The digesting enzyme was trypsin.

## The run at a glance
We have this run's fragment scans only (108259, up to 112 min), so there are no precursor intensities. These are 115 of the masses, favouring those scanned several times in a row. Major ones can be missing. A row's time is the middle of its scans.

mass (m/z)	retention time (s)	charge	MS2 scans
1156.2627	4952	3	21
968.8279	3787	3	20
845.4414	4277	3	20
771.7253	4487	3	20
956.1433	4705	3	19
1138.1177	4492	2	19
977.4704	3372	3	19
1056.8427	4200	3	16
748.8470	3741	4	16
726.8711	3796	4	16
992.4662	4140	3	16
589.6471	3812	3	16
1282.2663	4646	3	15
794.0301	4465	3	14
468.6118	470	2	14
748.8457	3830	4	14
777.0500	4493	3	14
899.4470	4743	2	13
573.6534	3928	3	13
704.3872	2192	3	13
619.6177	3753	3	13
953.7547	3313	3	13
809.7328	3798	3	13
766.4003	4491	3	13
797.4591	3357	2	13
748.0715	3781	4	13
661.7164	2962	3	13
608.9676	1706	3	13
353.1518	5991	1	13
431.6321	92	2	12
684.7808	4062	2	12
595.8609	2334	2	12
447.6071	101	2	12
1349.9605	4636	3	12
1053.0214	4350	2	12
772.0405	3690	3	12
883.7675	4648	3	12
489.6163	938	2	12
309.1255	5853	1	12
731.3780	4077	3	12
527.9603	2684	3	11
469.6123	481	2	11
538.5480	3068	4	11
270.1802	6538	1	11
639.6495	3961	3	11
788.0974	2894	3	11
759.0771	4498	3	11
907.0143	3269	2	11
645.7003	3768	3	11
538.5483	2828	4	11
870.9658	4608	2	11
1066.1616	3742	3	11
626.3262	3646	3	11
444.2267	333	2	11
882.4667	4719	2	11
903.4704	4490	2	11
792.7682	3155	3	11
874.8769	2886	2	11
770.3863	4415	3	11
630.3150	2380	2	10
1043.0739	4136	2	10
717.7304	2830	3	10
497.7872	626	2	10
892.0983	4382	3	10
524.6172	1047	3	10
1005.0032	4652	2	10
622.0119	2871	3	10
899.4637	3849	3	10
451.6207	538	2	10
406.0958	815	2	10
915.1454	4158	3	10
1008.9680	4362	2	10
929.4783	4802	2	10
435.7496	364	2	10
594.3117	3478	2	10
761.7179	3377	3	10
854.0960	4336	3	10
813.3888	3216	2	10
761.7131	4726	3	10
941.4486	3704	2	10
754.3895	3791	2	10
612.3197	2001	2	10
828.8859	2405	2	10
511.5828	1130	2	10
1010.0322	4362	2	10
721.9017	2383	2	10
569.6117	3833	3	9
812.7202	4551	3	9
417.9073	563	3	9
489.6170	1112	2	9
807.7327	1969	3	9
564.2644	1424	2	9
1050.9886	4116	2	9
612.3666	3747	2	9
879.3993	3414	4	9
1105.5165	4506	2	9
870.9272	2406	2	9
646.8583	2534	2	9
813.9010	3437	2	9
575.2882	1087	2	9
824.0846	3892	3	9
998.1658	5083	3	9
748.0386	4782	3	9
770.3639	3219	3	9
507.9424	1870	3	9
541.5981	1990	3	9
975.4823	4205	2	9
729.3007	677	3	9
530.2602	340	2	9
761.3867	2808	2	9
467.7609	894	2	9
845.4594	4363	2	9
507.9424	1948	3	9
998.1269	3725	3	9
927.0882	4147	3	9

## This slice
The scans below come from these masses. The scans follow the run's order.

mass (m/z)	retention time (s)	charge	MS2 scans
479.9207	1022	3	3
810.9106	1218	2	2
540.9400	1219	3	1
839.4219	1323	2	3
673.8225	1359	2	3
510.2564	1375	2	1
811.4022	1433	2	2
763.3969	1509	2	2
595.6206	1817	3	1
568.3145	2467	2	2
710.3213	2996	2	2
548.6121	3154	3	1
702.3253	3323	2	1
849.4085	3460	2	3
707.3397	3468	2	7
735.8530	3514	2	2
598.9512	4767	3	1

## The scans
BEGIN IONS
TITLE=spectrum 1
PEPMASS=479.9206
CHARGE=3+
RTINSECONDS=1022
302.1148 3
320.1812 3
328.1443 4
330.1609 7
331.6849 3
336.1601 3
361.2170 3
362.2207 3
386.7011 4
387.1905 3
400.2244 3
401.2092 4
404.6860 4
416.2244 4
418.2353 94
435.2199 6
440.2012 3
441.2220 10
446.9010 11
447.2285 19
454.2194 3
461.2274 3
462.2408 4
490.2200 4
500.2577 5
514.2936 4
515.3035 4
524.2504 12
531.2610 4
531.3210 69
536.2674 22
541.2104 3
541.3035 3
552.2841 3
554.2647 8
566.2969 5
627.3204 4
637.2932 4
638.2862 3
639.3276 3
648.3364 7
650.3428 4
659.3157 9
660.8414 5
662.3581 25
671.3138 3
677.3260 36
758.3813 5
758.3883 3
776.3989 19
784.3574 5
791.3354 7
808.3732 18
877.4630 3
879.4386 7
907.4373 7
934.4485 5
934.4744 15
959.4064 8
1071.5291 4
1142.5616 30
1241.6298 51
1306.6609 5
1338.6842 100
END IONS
Marked peaks: 361.2170 [y3 +SVR] | 418.2353 [y4 +G] | 531.3210 [y5 +I] | 662.3581 [y6 +M] | 331.6849 [y6++] | 934.4744 [y9 +GSQ] | 1071.5291 [y10 +H] | 536.2674 [y10++] | 1142.5616 [y11 +A] | 1241.6298 [y12 +V] | 1338.6842 [y13 +P] | 446.9010 [y13+++] | 648.3364 [b7] | 776.3989 [b8 +Q] | 907.4373 [b9 +M] | 454.2194 [b9++] | 400.2244 [y4-H2O] | 401.2092 [y4-NH3] | 514.2936 [y5-NH3] | 386.7011 [y7-H2O++] | 660.8414 [y13-H2O++] | 758.3883 [b8-H2O] | 879.4386 [a9] | 462.2408 [PVAHG internal]
ID: VPVAHGSQMIGSVR (high, 99%)

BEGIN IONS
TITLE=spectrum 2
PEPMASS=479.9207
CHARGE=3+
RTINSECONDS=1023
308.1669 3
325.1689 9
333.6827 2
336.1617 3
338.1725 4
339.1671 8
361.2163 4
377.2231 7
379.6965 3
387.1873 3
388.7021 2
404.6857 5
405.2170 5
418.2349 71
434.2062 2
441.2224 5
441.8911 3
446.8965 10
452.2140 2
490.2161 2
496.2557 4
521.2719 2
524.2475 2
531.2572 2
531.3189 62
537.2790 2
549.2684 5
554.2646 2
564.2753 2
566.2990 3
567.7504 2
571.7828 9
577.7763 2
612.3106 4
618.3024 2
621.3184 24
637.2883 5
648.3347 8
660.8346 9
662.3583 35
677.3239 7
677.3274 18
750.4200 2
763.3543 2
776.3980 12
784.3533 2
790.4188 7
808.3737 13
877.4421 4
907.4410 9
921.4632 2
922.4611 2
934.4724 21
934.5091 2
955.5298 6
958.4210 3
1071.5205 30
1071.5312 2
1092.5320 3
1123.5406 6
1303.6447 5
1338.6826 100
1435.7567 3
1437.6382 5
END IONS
Same precursor as scan 1 and at about the same time. Recurring here: scan 1's y3, y4, y5, y6, y9, y10, y13 and y13+++.
Marked peaks: 361.2163 [y3 +SVR] | 418.2349 [y4 +G] | 531.3189 [y5 +I] | 662.3583 [y6 +M] | 790.4188 [y7 +Q] | 877.4421 [y8 +S] | 934.4724 [y9 +G] | 1071.5312 [y10 +H] | 571.7828 [y11++ +A] | 621.3184 [y12++ +V] | 1338.6826 [y13 +P] | 446.8965 [y13+++] | 648.3347 [b7] | 776.3980 [b8 +Q] | 388.7021 [b8++] | 907.4410 [b9 +M] | 612.3106 [y12-H2O++] | 660.8346 [y13-H2O++] | 379.6965 [b8-H2O++] | 308.1669 [VAH internal] | 405.2170 [PVAH internal] | 549.2684 [PVAHGS internal]
ID: VPVAHGSQMIGSVR (high, 99%)

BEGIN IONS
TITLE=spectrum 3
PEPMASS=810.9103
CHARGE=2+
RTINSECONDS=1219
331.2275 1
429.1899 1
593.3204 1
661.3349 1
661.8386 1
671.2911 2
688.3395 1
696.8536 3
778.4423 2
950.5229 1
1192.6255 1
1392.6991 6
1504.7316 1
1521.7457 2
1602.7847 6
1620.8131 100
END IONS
Marked peaks: 331.2275 [y3 +LAK] | 593.3204 [y5 +FD] | 778.4423 [y7 +GK] | 950.5229 [y9 +TA] | 1192.6255 [y12 +NGA] | 661.3349 [y13++ +E] | 1392.6991 [y14 +A] | 696.8536 [y14++] | 1521.7457 [y15 +E] | 429.1899 [b4] | 671.2911 [b7 +NGA] | 688.3395 [y14-NH3++] | 1504.7316 [y15-NH3] | 1620.8131 [parent] | 661.8386 [y13++ isotope]
ID: VEAENGATAGKFDLAK (high, 99%)

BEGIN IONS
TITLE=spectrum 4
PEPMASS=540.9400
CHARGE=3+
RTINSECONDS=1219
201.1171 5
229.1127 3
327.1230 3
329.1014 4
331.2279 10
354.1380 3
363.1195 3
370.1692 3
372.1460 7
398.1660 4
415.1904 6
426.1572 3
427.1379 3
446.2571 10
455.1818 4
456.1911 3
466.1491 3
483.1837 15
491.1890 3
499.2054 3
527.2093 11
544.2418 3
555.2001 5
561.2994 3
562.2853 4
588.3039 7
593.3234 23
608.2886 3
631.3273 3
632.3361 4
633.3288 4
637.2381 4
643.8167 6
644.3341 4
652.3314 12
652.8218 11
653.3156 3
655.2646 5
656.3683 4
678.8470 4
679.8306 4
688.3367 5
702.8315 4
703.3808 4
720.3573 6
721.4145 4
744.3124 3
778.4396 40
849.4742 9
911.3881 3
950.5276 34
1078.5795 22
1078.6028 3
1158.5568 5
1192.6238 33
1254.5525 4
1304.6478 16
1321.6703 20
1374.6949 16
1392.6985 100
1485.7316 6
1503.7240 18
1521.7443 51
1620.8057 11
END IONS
The same neutral mass as scan 3, in a different charge state and at about the same time. Recurring here: scan 3's y3, y5, y7, y9, y12, y14 and y15.
Marked peaks: 331.2279 [y3 +LAK] | 446.2571 [y4 +D] | 593.3234 [y5 +F] | 721.4145 [y6 +K] | 778.4396 [y7 +G] | 849.4742 [y8 +A] | 950.5276 [y9 +T] | 1078.5795 [y11 +GA] | 1192.6238 [y12 +N] | 1321.6703 [y13 +E] | 1392.6985 [y14 +A] | 1521.7443 [y15 +E] | 229.1127 [b2 +VE] | 588.3039 [y12-NH3++] | 1304.6478 [y13-NH3] | 652.3314 [y13-H2O++] | 652.8218 [y13-NH3++] | 1374.6949 [y14-H2O] | 688.3367 [y14-NH3++] | 1503.7240 [y15-H2O] | 1620.8057 [parent] | 372.1460 [AENG internal]
ID: VEAENGATAGKFDLAK (high, 99%)

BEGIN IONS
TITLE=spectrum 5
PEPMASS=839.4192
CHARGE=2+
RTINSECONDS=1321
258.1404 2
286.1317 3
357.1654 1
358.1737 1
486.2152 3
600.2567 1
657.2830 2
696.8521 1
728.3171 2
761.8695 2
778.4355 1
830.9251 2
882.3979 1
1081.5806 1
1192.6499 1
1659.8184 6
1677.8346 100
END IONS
Marked peaks: 778.4355 [y7] | 696.8521 [y14++] | 286.1317 [b2 +(cam)-VE] | 486.2152 [b4 +AE] | 600.2567 [b5 +N] | 657.2830 [b6 +G] | 728.3171 [b7 +A] | 882.3979 [b9-H2O] | 258.1404 [a2] | 1677.8346 [parent]
ID: (cam)-VEAENGATAGKFDLAK (very low, 35%)

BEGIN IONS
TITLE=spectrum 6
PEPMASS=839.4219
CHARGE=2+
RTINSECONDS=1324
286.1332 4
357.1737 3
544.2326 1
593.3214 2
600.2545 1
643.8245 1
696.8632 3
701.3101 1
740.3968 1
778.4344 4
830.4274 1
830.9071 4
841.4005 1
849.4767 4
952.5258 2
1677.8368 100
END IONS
Marked peaks: 593.3214 [y5] | 778.4344 [y7 +GK] | 849.4767 [y8 +A] | 696.8632 [y14++] | 286.1332 [b2 +(cam)-VE] | 357.1737 [b3 +A] | 600.2545 [b5 +EN] | 830.4274 [parent-H2O++] | 830.9071 [parent-NH3++] | 1677.8368 [parent]
ID: (cam)-VEAENGATAGKFDLAK (very low, 35%)

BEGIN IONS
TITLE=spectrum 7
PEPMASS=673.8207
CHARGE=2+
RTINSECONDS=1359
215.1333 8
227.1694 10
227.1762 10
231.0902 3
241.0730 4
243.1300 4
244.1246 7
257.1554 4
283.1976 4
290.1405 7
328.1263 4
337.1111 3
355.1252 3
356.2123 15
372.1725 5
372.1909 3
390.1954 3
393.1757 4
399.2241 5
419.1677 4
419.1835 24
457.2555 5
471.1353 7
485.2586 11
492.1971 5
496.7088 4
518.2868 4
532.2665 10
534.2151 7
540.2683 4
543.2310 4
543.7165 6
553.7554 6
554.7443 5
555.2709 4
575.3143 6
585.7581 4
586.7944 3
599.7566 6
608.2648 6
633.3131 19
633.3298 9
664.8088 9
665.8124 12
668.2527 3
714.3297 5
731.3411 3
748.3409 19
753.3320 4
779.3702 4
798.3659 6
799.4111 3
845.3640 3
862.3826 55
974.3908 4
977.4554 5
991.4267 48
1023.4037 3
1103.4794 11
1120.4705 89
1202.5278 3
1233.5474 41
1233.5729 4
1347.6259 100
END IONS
Marked peaks: 290.1405 [y2 +DR] | 419.1835 [y3 +E] | 532.2665 [y4 +L] | 633.3131 [y5 +T] | 748.3409 [y6 +D] | 862.3826 [y7 +N] | 991.4267 [y8 +E] | 1120.4705 [y9 +E] | 1233.5474 [y10 +L] | 227.1762 [b2 +IL] | 356.2123 [b3 +E] | 485.2586 [b4 +E] | 714.3297 [b6 +ND] | 845.3640 [y7-NH3] | 974.3908 [y8-NH3] | 608.2648 [y10-H2O++] | 664.8088 [parent-H2O++] | 243.1300 [LE internal] | 372.1725 [LEE internal]
ID: ILEENDTLEDR (high, 99%)

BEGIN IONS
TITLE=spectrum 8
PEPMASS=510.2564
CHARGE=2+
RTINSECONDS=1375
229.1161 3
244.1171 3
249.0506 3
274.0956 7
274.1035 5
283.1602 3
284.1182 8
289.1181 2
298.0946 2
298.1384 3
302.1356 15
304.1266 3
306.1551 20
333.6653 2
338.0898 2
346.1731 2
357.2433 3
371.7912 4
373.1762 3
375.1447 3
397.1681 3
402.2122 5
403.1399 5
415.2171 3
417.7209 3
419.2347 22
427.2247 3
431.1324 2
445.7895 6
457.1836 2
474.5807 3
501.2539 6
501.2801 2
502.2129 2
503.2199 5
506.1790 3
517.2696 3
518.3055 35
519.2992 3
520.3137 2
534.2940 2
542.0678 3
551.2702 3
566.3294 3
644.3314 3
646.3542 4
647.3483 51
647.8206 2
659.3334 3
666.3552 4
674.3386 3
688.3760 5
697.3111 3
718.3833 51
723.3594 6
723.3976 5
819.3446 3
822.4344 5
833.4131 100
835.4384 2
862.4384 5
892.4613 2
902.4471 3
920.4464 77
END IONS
Marked peaks: 306.1551 [y2 +MR] | 419.2347 [y3 +L] | 518.3055 [y4 +V] | 647.3483 [y5 +E] | 718.3833 [y6 +A] | 833.4131 [y7 +D] | 920.4464 [y8 +S] | 302.1356 [b3 +VSD] | 373.1762 [b4 +A] | 502.2129 [b5 +E] | 402.2122 [y3-NH3] | 501.2801 [y4-NH3] | 902.4471 [y8-H2O] | 284.1182 [b3-H2O] | 501.2539 [parent-H2O++] | 229.1161 [EV internal] | 274.1035 [SDA internal] | 403.1399 [SDAE internal]
ID: VSDAEVLMR (high, 99%)

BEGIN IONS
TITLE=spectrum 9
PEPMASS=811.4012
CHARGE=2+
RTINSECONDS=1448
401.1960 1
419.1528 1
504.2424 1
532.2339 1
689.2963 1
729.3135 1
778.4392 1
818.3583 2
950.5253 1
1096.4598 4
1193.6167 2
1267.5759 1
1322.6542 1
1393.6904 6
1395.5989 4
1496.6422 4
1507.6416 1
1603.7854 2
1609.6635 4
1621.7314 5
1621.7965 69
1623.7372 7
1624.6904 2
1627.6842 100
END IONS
Compared with scan 3, the neutral mass is about 0.98 Da heavier. Recurring here: scan 3's y7 and y9. Moved by the same mass: scan 3's y12 to 1193.6167, y14 to 1393.6904.
Marked peaks: 778.4392 [y7] | 950.5253 [y9 +TA] | 1193.6167 [y12 +N(deam)GA] | 1322.6542 [y13 +E] | 1393.6904 [y14 +A] | 1621.7965 [parent]
ID: VEAEN(deam)GATAGKFDLAK (medium, 80%)

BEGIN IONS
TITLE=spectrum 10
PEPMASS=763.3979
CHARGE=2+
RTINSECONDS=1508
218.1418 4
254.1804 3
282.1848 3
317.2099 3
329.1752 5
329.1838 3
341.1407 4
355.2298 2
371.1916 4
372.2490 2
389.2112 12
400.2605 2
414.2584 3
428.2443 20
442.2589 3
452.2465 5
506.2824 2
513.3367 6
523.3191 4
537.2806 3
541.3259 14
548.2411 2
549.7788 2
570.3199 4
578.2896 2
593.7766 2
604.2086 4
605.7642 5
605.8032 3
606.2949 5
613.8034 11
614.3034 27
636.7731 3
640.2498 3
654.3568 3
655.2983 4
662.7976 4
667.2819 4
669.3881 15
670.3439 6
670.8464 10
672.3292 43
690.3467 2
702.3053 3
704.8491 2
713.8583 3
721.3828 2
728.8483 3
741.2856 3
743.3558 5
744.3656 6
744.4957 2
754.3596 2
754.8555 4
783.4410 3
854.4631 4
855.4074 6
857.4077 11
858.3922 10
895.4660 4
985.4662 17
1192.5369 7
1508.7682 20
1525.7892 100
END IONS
Marked peaks: 389.2112 [y4] | 672.3292 [y7 +GPE] | 743.3558 [y8 +A] | 857.4077 [y9 +N] | 985.4662 [y10 +Q] | 549.7788 [y11++ +L] | 613.8034 [y12++ +Q] | 670.3439 [y13++ +I] | 713.8583 [y14++ +S] | 428.2443 [b4] | 541.3259 [b5 +L] | 669.3881 [b6 +Q] | 783.4410 [b7 +N] | 854.4631 [b8 +A] | 655.2983 [y7-NH3] | 704.8491 [y14-H2O++] | 282.1848 [b3-H2O] | 523.3191 [b5-H2O] | 513.3367 [a5] | 1525.7892 [parent] | 341.1407 [GPEG internal] | 355.2298 [IQL internal] | 442.2589 [SIQL internal] | 670.8464 [y13++ isotope]
ID: VSIQLQNAGPEGNAK (high, 99%)

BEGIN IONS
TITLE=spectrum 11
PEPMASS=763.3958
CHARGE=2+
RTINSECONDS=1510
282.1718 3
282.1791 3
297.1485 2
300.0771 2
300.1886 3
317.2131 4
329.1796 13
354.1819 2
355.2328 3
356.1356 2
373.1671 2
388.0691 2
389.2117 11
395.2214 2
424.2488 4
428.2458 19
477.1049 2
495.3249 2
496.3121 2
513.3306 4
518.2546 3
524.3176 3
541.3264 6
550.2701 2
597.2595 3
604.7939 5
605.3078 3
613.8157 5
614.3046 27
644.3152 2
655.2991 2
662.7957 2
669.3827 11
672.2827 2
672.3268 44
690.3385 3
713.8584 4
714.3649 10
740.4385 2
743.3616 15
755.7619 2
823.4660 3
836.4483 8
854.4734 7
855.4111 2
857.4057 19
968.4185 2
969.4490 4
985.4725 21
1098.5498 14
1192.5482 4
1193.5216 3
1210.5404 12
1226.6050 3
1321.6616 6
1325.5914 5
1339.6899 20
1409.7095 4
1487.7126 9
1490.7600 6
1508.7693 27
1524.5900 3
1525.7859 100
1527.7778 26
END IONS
Same precursor as scan 10 and at about the same time. The peaks in common include scan 10's b8, y4, y7, y8, y9, y10, y12++ and y14++.
Marked peaks: 389.2117 [y4] | 518.2546 [y5 +E] | 672.3268 [y7 +GP] | 743.3616 [y8 +A] | 857.4057 [y9 +N] | 985.4725 [y10 +Q] | 1098.5498 [y11 +L] | 1226.6050 [y12 +Q] | 613.8157 [y12++] | 1339.6899 [y13 +I] | 713.8584 [y14++ +S] | 300.1886 [b3 +VSI] | 428.2458 [b4 +Q] | 541.3264 [b5 +L] | 669.3827 [b6 +Q] | 854.4734 [b8 +NA] | 655.2991 [y7-NH3] | 968.4185 [y10-NH3] | 604.7939 [y12-H2O++] | 1321.6616 [y13-H2O] | 1409.7095 [y14-NH3] | 282.1791 [b3-H2O] | 836.4483 [b8-H2O] | 1525.7859 [parent] | 329.1796 [SIQ internal] | 355.2328 [IQL internal]
ID: VSIQLQNAGPEGNAK (high, 99%)

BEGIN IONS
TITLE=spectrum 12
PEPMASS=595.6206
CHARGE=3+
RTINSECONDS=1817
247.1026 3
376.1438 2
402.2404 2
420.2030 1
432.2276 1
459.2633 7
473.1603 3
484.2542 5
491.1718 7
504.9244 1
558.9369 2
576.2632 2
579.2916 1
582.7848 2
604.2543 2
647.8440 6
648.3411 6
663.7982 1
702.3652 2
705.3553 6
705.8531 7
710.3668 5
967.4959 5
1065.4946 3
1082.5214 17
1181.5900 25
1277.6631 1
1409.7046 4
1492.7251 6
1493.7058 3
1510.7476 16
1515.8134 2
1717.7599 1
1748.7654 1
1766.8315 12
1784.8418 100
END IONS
Marked peaks: 402.2404 [y3 +NLR] | 459.2633 [y4 +G] | 710.3668 [y6 +NH] | 420.2030 [y7++ +E] | 967.4959 [y8 +K] | 484.2542 [y8++] | 1082.5214 [y9 +D] | 1181.5900 [y10 +V] | 647.8440 [y11++ +L] | 1409.7046 [y12 +D] | 705.3553 [y12++] | 1510.7476 [y13 +T] | 376.1438 [b3 +(pyro)-QYT] | 491.1718 [b4 +D] | 604.2543 [b5 +L] | 663.7982 [b11++] | 579.2916 [y5-NH3] | 1065.4946 [y9-NH3] | 582.7848 [y10-NH3++] | 1277.6631 [y11-NH3] | 1492.7251 [y13-H2O] | 1493.7058 [y13-NH3] | 473.1603 [b4-H2O] | 247.1026 [a2] | 576.2632 [a5] | 1784.8418 [parent] | 648.3411 [y11++ isotope] | 705.8531 [y12++ isotope]
ID: (pyro)-QYTDLVDKENHGNLR (high, 99%)

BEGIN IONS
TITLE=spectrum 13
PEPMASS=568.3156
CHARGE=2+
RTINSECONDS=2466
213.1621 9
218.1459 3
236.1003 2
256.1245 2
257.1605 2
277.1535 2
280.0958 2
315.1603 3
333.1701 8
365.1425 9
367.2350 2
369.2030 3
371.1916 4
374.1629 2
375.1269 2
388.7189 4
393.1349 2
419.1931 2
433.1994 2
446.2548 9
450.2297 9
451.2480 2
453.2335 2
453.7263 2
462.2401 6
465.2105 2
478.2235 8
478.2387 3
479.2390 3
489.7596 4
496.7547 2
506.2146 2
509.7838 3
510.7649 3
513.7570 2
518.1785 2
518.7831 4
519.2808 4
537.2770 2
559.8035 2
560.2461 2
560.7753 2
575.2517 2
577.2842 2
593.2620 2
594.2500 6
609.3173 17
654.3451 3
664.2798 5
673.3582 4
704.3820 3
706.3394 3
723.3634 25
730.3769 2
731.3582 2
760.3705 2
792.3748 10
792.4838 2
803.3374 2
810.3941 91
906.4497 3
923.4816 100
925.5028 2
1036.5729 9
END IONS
Marked peaks: 218.1459 [y2 +AK] | 333.1701 [y3 +D] | 446.2548 [y4 +I] | 609.3173 [y5 +Y] | 723.3634 [y6 +N] | 810.3941 [y7 +S] | 923.4816 [y8 +I] | 462.2401 [y8++] | 1036.5729 [y9 +L] | 518.7831 [y9++] | 213.1621 [b2 +VL] | 315.1603 [y3-H2O] | 706.3394 [y6-NH3] | 792.3748 [y7-H2O] | 906.4497 [y8-NH3] | 453.2335 [y8-H2O++] | 453.7263 [y8-NH3++] | 509.7838 [y9-H2O++] | 673.3582 [b6-NH3] | 559.8035 [parent-NH3++] | 277.1535 [YI internal] | 365.1425 [SNY internal] | 478.2235 [ISNY internal] | 519.2808 [y9++ isotope]
ID: VLISNYIDAK (high, 99%)

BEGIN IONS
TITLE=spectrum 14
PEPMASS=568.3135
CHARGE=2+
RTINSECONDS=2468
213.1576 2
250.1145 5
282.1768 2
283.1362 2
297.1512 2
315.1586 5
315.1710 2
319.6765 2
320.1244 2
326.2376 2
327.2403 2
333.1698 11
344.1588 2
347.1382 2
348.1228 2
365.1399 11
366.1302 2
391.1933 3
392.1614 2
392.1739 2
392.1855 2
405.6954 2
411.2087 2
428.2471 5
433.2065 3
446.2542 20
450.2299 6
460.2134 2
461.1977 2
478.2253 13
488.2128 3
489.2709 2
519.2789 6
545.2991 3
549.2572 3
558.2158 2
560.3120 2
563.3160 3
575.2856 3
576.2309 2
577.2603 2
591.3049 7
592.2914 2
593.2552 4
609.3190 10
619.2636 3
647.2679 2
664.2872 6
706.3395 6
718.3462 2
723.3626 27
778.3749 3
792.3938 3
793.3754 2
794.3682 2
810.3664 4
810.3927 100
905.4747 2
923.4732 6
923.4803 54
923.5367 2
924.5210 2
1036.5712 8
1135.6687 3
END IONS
Same precursor as scan 13 and at about the same time. The peaks in common include scan 13's b2, y3, y4, y5, y6, y7, y8 and y9.
Marked peaks: 333.1698 [y3 +DAK] | 446.2542 [y4 +I] | 609.3190 [y5 +Y] | 723.3626 [y6 +N] | 810.3927 [y7 +S] | 405.6954 [y7++] | 923.4803 [y8 +I] | 1036.5712 [y9 +L] | 213.1576 [b2 +VL] | 326.2376 [b3 +I] | 315.1710 [y3-H2O] | 428.2471 [y4-H2O] | 591.3049 [y5-H2O] | 592.2914 [y5-NH3] | 706.3395 [y6-NH3] | 792.3938 [y7-H2O] | 793.3754 [y7-NH3] | 905.4747 [y8-H2O] | 365.1399 [SNY internal] | 391.1933 [NYI internal] | 478.2253 [ISNY internal]
ID: VLISNYIDAK (high, 99%)

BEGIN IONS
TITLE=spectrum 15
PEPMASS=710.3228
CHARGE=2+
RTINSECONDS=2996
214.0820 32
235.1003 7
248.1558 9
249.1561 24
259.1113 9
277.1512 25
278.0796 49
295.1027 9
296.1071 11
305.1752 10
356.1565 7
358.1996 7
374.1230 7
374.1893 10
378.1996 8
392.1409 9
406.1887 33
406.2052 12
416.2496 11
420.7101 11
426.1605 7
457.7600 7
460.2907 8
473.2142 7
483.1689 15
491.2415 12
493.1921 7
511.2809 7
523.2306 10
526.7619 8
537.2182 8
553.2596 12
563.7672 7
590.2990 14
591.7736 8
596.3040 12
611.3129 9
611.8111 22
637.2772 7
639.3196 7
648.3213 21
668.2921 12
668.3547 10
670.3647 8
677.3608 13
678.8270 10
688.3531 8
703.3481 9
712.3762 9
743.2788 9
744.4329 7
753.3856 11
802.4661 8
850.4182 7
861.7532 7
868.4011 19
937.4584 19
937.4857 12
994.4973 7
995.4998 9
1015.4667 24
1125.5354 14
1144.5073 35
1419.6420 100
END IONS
Marked peaks: 248.1558 [y2 +TK] | 677.3608 [y6] | 420.7101 [y7++ +Y] | 937.4857 [y8 +P] | 994.4973 [y9 +G] | 1125.5354 [y10 +M] | 483.1689 [b4] | 743.2788 [b6 +PY] | 1419.6420 [parent] | 995.4998 [y9 isotope]
ID: FM(ox)MGPYGC(cam)LVTK (fairly high, 90%)

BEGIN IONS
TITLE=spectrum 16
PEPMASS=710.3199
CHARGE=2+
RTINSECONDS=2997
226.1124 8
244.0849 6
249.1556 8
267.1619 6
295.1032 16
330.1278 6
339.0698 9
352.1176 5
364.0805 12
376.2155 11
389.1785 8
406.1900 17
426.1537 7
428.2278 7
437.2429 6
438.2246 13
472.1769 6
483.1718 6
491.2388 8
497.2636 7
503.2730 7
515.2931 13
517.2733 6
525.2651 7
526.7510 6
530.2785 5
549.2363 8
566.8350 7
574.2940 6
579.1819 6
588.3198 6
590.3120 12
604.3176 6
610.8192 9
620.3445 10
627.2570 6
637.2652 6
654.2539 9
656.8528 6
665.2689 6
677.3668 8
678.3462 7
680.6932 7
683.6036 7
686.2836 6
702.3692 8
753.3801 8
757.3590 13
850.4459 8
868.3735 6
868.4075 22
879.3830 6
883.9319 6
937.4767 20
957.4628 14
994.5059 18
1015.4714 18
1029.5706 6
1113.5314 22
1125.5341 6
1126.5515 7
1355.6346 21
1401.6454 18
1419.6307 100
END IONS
Same precursor as scan 15 and at about the same time. Shared peaks include scan 15's b4, y6, y8, y9 and y10.
Marked peaks: 620.3445 [y5] | 677.3668 [y6 +G] | 937.4767 [y8 +PY] | 994.5059 [y9 +G] | 1125.5341 [y10 +M] | 426.1537 [b3 +FM(ox)M] | 483.1718 [b4 +G]
ID: FM(ox)MGPYGC(cam)LVTK (medium, 65%) or FMM(ox)GPYGC(cam)LVTK (very low, 25%)
The site of the modification is ambiguous.

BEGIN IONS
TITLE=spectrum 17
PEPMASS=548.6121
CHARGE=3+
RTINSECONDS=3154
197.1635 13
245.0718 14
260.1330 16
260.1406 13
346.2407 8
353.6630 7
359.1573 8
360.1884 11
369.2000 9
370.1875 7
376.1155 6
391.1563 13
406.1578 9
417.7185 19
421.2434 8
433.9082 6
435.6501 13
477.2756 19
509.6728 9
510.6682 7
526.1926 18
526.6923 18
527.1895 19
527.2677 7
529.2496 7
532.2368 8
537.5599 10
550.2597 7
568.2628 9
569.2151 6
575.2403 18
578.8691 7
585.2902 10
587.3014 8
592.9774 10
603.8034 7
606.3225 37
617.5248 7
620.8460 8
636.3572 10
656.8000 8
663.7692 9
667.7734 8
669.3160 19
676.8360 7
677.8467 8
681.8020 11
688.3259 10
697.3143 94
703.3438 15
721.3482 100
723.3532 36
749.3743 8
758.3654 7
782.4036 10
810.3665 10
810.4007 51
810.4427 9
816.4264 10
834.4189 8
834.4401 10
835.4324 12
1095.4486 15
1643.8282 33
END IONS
Marked peaks: 346.2407 [y3 +KAK] | 477.2756 [y4 +M] | 606.3225 [y5 +E] | 721.3482 [y6 +D] | 834.4401 [y7 +I] | 417.7185 [y7++] | 676.8360 [y11++] | 758.3654 [y12++ +Y] | 697.3143 [b5] | 810.4007 [b6 +L] | 703.3438 [y6-H2O] | 816.4264 [y7-H2O] | 550.2597 [b4-H2O] | 669.3160 [a5] | 782.4036 [a6] | 1643.8282 [parent] | 376.1155 [DEM internal] | 406.1578 [FEE internal] | 569.2151 [YFEE internal]
ID: KYFEELIDEMKAK (high, 99%)

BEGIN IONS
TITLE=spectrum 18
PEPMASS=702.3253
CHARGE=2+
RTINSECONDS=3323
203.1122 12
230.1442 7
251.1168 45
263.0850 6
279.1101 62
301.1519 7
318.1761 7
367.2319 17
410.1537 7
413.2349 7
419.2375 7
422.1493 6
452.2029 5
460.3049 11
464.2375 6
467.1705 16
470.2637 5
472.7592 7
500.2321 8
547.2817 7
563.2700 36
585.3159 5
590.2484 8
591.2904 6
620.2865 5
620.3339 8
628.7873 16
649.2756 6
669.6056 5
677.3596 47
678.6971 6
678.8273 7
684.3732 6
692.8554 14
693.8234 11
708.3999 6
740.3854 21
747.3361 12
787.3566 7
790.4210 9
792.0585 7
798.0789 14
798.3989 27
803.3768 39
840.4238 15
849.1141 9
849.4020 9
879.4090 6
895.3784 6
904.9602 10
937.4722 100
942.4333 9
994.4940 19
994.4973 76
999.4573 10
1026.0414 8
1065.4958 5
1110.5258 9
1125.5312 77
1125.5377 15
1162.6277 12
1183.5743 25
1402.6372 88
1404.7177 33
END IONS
Compared with scan 15, the neutral mass is about 16.00 Da lighter. The peaks in common include that scan's y6, y8, y9 and y10. Moved by the same mass: that scan's b4 to 467.1705.
Marked peaks: 460.3049 [y4] | 620.3339 [y5 +C(cam)] | 677.3596 [y6 +G] | 840.4238 [y7 +Y] | 937.4722 [y8 +P] | 994.4973 [y9 +G] | 1125.5377 [y10 +M] | 563.2700 [y10++] | 628.7873 [y11++ +M] | 279.1101 [b2 +FM] | 410.1537 [b3 +M] | 467.1705 [b4 +G] | 230.1442 [y2-H2O] | 620.2865 [y11-NH3++] | 251.1168 [a2] | 693.8234 [parent-NH3++]
ID: FMMGPYGC(cam)LVTK (high, 99%)

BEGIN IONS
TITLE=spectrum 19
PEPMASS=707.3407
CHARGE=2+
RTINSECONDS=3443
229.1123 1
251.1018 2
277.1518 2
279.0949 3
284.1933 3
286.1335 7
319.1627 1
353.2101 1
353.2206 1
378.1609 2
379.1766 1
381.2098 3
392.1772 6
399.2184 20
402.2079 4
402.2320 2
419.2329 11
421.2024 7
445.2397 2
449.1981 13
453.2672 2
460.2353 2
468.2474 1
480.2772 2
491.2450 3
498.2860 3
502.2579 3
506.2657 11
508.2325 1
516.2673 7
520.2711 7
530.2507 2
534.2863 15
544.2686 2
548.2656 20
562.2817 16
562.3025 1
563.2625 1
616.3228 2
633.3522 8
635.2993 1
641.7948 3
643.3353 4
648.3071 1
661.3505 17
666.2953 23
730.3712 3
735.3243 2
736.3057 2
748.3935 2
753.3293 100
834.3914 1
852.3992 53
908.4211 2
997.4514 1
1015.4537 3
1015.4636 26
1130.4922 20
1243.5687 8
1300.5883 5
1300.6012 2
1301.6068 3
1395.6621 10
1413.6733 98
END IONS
Marked peaks: 419.2329 [y3 +PFR] | 506.2657 [y4 +S] | 666.2953 [y5 +C(cam)] | 753.3293 [y6 +S] | 852.3992 [y7 +V] | 1015.4636 [y8 +Y] | 508.2325 [y8++] | 1130.4922 [y9 +D] | 1243.5687 [y10 +L] | 1300.6012 [y11 +G] | 284.1933 [b3 +IGL] | 399.2184 [b4 +D] | 562.2817 [b5 +Y] | 661.3505 [b6 +V] | 748.3935 [b7 +S] | 908.4211 [b8 +C(cam)] | 402.2079 [y3-NH3] | 735.3243 [y6-H2O] | 736.3057 [y6-NH3] | 834.3914 [y7-H2O] | 997.4514 [y8-H2O] | 641.7948 [y11-H2O++] | 381.2098 [b4-H2O] | 544.2686 [b5-H2O] | 643.3353 [b6-H2O] | 730.3712 [b7-H2O] | 534.2863 [a5] | 633.3522 [a6] | 1413.6733 [parent] | 251.1018 [DY-CO internal] | 279.0949 [DY internal] | 378.1609 [DYV internal] | 392.1772 [LDY internal] | 449.1981 [GLDY internal] | 491.2450 [LDYV internal] | 1301.6068 [y11 isotope]
ID: IGLDYVSC(cam)SPFR (high, 99%)

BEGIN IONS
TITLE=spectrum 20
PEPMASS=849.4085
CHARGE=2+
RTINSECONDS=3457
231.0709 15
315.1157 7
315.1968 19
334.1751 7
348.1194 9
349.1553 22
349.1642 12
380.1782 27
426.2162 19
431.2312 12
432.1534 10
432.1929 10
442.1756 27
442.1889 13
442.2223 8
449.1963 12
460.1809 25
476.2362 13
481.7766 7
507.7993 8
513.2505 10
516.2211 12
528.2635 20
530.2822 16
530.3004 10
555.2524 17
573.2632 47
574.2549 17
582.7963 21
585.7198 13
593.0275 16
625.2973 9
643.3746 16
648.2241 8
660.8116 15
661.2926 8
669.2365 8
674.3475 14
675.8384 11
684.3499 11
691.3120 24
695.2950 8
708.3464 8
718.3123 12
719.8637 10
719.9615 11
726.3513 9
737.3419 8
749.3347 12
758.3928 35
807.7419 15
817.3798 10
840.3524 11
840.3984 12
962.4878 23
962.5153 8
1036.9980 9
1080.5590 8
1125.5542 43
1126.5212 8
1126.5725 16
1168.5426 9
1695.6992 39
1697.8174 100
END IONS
Marked peaks: 315.1968 [y3 +PAK] | 530.3004 [y5 +SQ] | 643.3746 [y6 +I] | 758.3928 [y7 +D] | 962.4878 [y9 +GF] | 1125.5542 [y10 +Y] | 460.1809 [b4] | 573.2632 [b5 +I] | 1168.5426 [b10] | 442.1756 [b4-H2O] | 555.2524 [b5-H2O] | 718.3123 [b6-H2O] | 840.3984 [parent-H2O++] | 1697.8174 [parent] | 334.1751 [IYG internal]
ID: EMAQIYGFDISQPAK (high, 99%)

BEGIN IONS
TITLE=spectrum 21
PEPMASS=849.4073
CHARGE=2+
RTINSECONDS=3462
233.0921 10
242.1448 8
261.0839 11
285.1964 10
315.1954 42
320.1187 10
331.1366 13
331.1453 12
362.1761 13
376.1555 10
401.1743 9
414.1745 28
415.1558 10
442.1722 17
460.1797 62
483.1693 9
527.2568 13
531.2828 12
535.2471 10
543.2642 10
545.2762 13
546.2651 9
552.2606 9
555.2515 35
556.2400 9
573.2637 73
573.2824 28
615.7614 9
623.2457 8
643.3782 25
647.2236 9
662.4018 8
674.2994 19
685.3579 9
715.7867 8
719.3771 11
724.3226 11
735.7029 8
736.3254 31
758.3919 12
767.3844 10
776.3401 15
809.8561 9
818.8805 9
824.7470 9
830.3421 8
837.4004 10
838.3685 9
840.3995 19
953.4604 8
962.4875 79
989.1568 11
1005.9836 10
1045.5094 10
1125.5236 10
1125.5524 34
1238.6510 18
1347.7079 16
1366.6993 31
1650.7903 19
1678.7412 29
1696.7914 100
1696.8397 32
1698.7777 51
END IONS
Same precursor as scan 20 and at about the same time. Shared peaks include that scan's b4, b5, y3, y6, y7, y9 and y10.
Marked peaks: 315.1954 [y3 +PAK] | 643.3782 [y6 +ISQ] | 758.3919 [y7 +D] | 962.4875 [y9 +GF] | 1125.5524 [y10 +Y] | 1238.6510 [y11 +I] | 1366.6993 [y12 +Q] | 719.3771 [y13++ +A] | 261.0839 [b2 +EM] | 460.1797 [b4 +AQ] | 573.2637 [b5 +I] | 736.3254 [b6 +Y] | 442.1722 [b4-H2O] | 555.2515 [b5-H2O] | 556.2400 [b5-NH3] | 776.3401 [b7-NH3] | 233.0921 [a2] | 545.2762 [a5] | 840.3995 [parent-H2O++]
ID: EMAQIYGFDISQPAK (high, 99%)

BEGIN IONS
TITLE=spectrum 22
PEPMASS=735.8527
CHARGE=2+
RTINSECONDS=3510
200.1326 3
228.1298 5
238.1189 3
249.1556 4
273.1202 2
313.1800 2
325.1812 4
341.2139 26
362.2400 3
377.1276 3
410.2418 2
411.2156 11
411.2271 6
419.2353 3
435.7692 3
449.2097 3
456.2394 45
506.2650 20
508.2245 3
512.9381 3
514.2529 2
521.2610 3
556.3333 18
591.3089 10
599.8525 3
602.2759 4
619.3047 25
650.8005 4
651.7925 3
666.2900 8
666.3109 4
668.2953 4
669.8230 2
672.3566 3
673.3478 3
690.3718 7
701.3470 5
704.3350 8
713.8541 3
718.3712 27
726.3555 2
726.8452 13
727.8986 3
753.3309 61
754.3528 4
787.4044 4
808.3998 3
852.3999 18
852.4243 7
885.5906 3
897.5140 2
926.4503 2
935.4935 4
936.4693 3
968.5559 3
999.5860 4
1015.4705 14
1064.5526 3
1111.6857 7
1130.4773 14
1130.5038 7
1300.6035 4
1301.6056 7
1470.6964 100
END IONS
Relative to scan 19, this peptide measures about 57.02 Da heavier. Recurring here: that scan's y4, y5, y6, y7, y8, y8++, y9 and y11. Moved by the same mass: scan 19's b3 to 341.2139, b4 to 456.2394, b5 to 619.3047, b6 to 718.3712.
Marked peaks: 419.2353 [y3 +PFR] | 506.2650 [y4 +S] | 666.3109 [y5 +C(cam)] | 753.3309 [y6 +S] | 852.3999 [y7 +V] | 1015.4705 [y8 +Y] | 508.2245 [y8++] | 1130.5038 [y9 +D] | 1300.6035 [y11 +GL] | 650.8005 [y11++] | 228.1298 [b2 +(cam)-IG] | 341.2139 [b3 +L] | 456.2394 [b4 +D] | 619.3047 [b5 +Y] | 718.3712 [b6 +V] | 787.4044 [b7-H2O] | 591.3089 [a5] | 726.8452 [parent-H2O++] | 1470.6964 [parent]
ID: (cam)-IGLDYVSC(cam)SPFR (fairly high, 85%)

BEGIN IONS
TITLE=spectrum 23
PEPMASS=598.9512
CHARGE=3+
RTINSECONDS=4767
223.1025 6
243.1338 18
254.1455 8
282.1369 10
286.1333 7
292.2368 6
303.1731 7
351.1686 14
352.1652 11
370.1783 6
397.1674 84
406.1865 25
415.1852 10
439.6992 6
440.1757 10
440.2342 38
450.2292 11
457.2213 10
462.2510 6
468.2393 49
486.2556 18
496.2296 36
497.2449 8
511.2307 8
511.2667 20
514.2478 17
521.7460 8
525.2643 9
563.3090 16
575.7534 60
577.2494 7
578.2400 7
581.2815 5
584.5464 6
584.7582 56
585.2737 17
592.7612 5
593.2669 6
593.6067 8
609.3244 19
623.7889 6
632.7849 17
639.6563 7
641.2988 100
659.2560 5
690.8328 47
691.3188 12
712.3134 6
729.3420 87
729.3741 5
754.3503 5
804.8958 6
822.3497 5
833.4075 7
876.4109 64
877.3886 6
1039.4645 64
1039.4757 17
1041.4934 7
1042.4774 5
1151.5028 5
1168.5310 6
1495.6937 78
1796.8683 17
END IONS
Marked peaks: 303.1731 [y3 +GAR] | 440.2342 [y4 +H] | 511.2667 [y5 +A] | 729.3420 [y7 +MS] | 876.4109 [y8 +F] | 1039.4757 [y9 +Y] | 1168.5310 [y10 +E] | 584.7582 [y10++] | 641.2988 [y11++ +L] | 690.8328 [y12++ +V] | 1495.6937 [y13 +D] | 804.8958 [y14++ +L] | 833.4075 [y15++ +G] | 415.1852 [b4] | 514.2478 [b5 +V] | 581.2815 [y6-NH3] | 712.3134 [y7-NH3] | 511.2307 [y9-H2O++] | 1151.5028 [y10-NH3] | 575.7534 [y10-H2O++] | 632.7849 [y11-NH3++] | 397.1674 [b4-H2O] | 496.2296 [b5-H2O] | 609.3244 [b6-H2O] | 486.2556 [a5] | 593.2669 [parent-NH3+++] | 243.1338 [LE internal] | 593.6067 [parent-NH3+++ isotope]
ID: EGLDVLEYFMSAHGAR (high, 99%)

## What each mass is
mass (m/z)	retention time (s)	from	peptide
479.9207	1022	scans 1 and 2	VPVAHGSQMIGSVR
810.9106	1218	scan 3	VEAENGATAGKFDLAK
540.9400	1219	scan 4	VEAENGATAGKFDLAK
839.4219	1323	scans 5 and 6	(cam)-VEAENGATAGKFDLAK (only a guess)
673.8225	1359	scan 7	ILEENDTLEDR
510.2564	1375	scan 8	VSDAEVLMR
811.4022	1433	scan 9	VEAEN(deam)GATAGKFDLAK (uncertain)
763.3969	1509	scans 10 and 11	VSIQLQNAGPEGNAK
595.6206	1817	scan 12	(pyro)-QYTDLVDKENHGNLR
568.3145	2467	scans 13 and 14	VLISNYIDAK
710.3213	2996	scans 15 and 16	FM(ox)MGPYGC(cam)LVTK
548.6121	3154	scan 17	KYFEELIDEMKAK
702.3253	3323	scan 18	FMMGPYGC(cam)LVTK
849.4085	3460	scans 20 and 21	EMAQIYGFDISQPAK
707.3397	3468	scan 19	IGLDYVSC(cam)SPFR
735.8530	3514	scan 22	(cam)-IGLDYVSC(cam)SPFR
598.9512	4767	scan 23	EGLDVLEYFMSAHGAR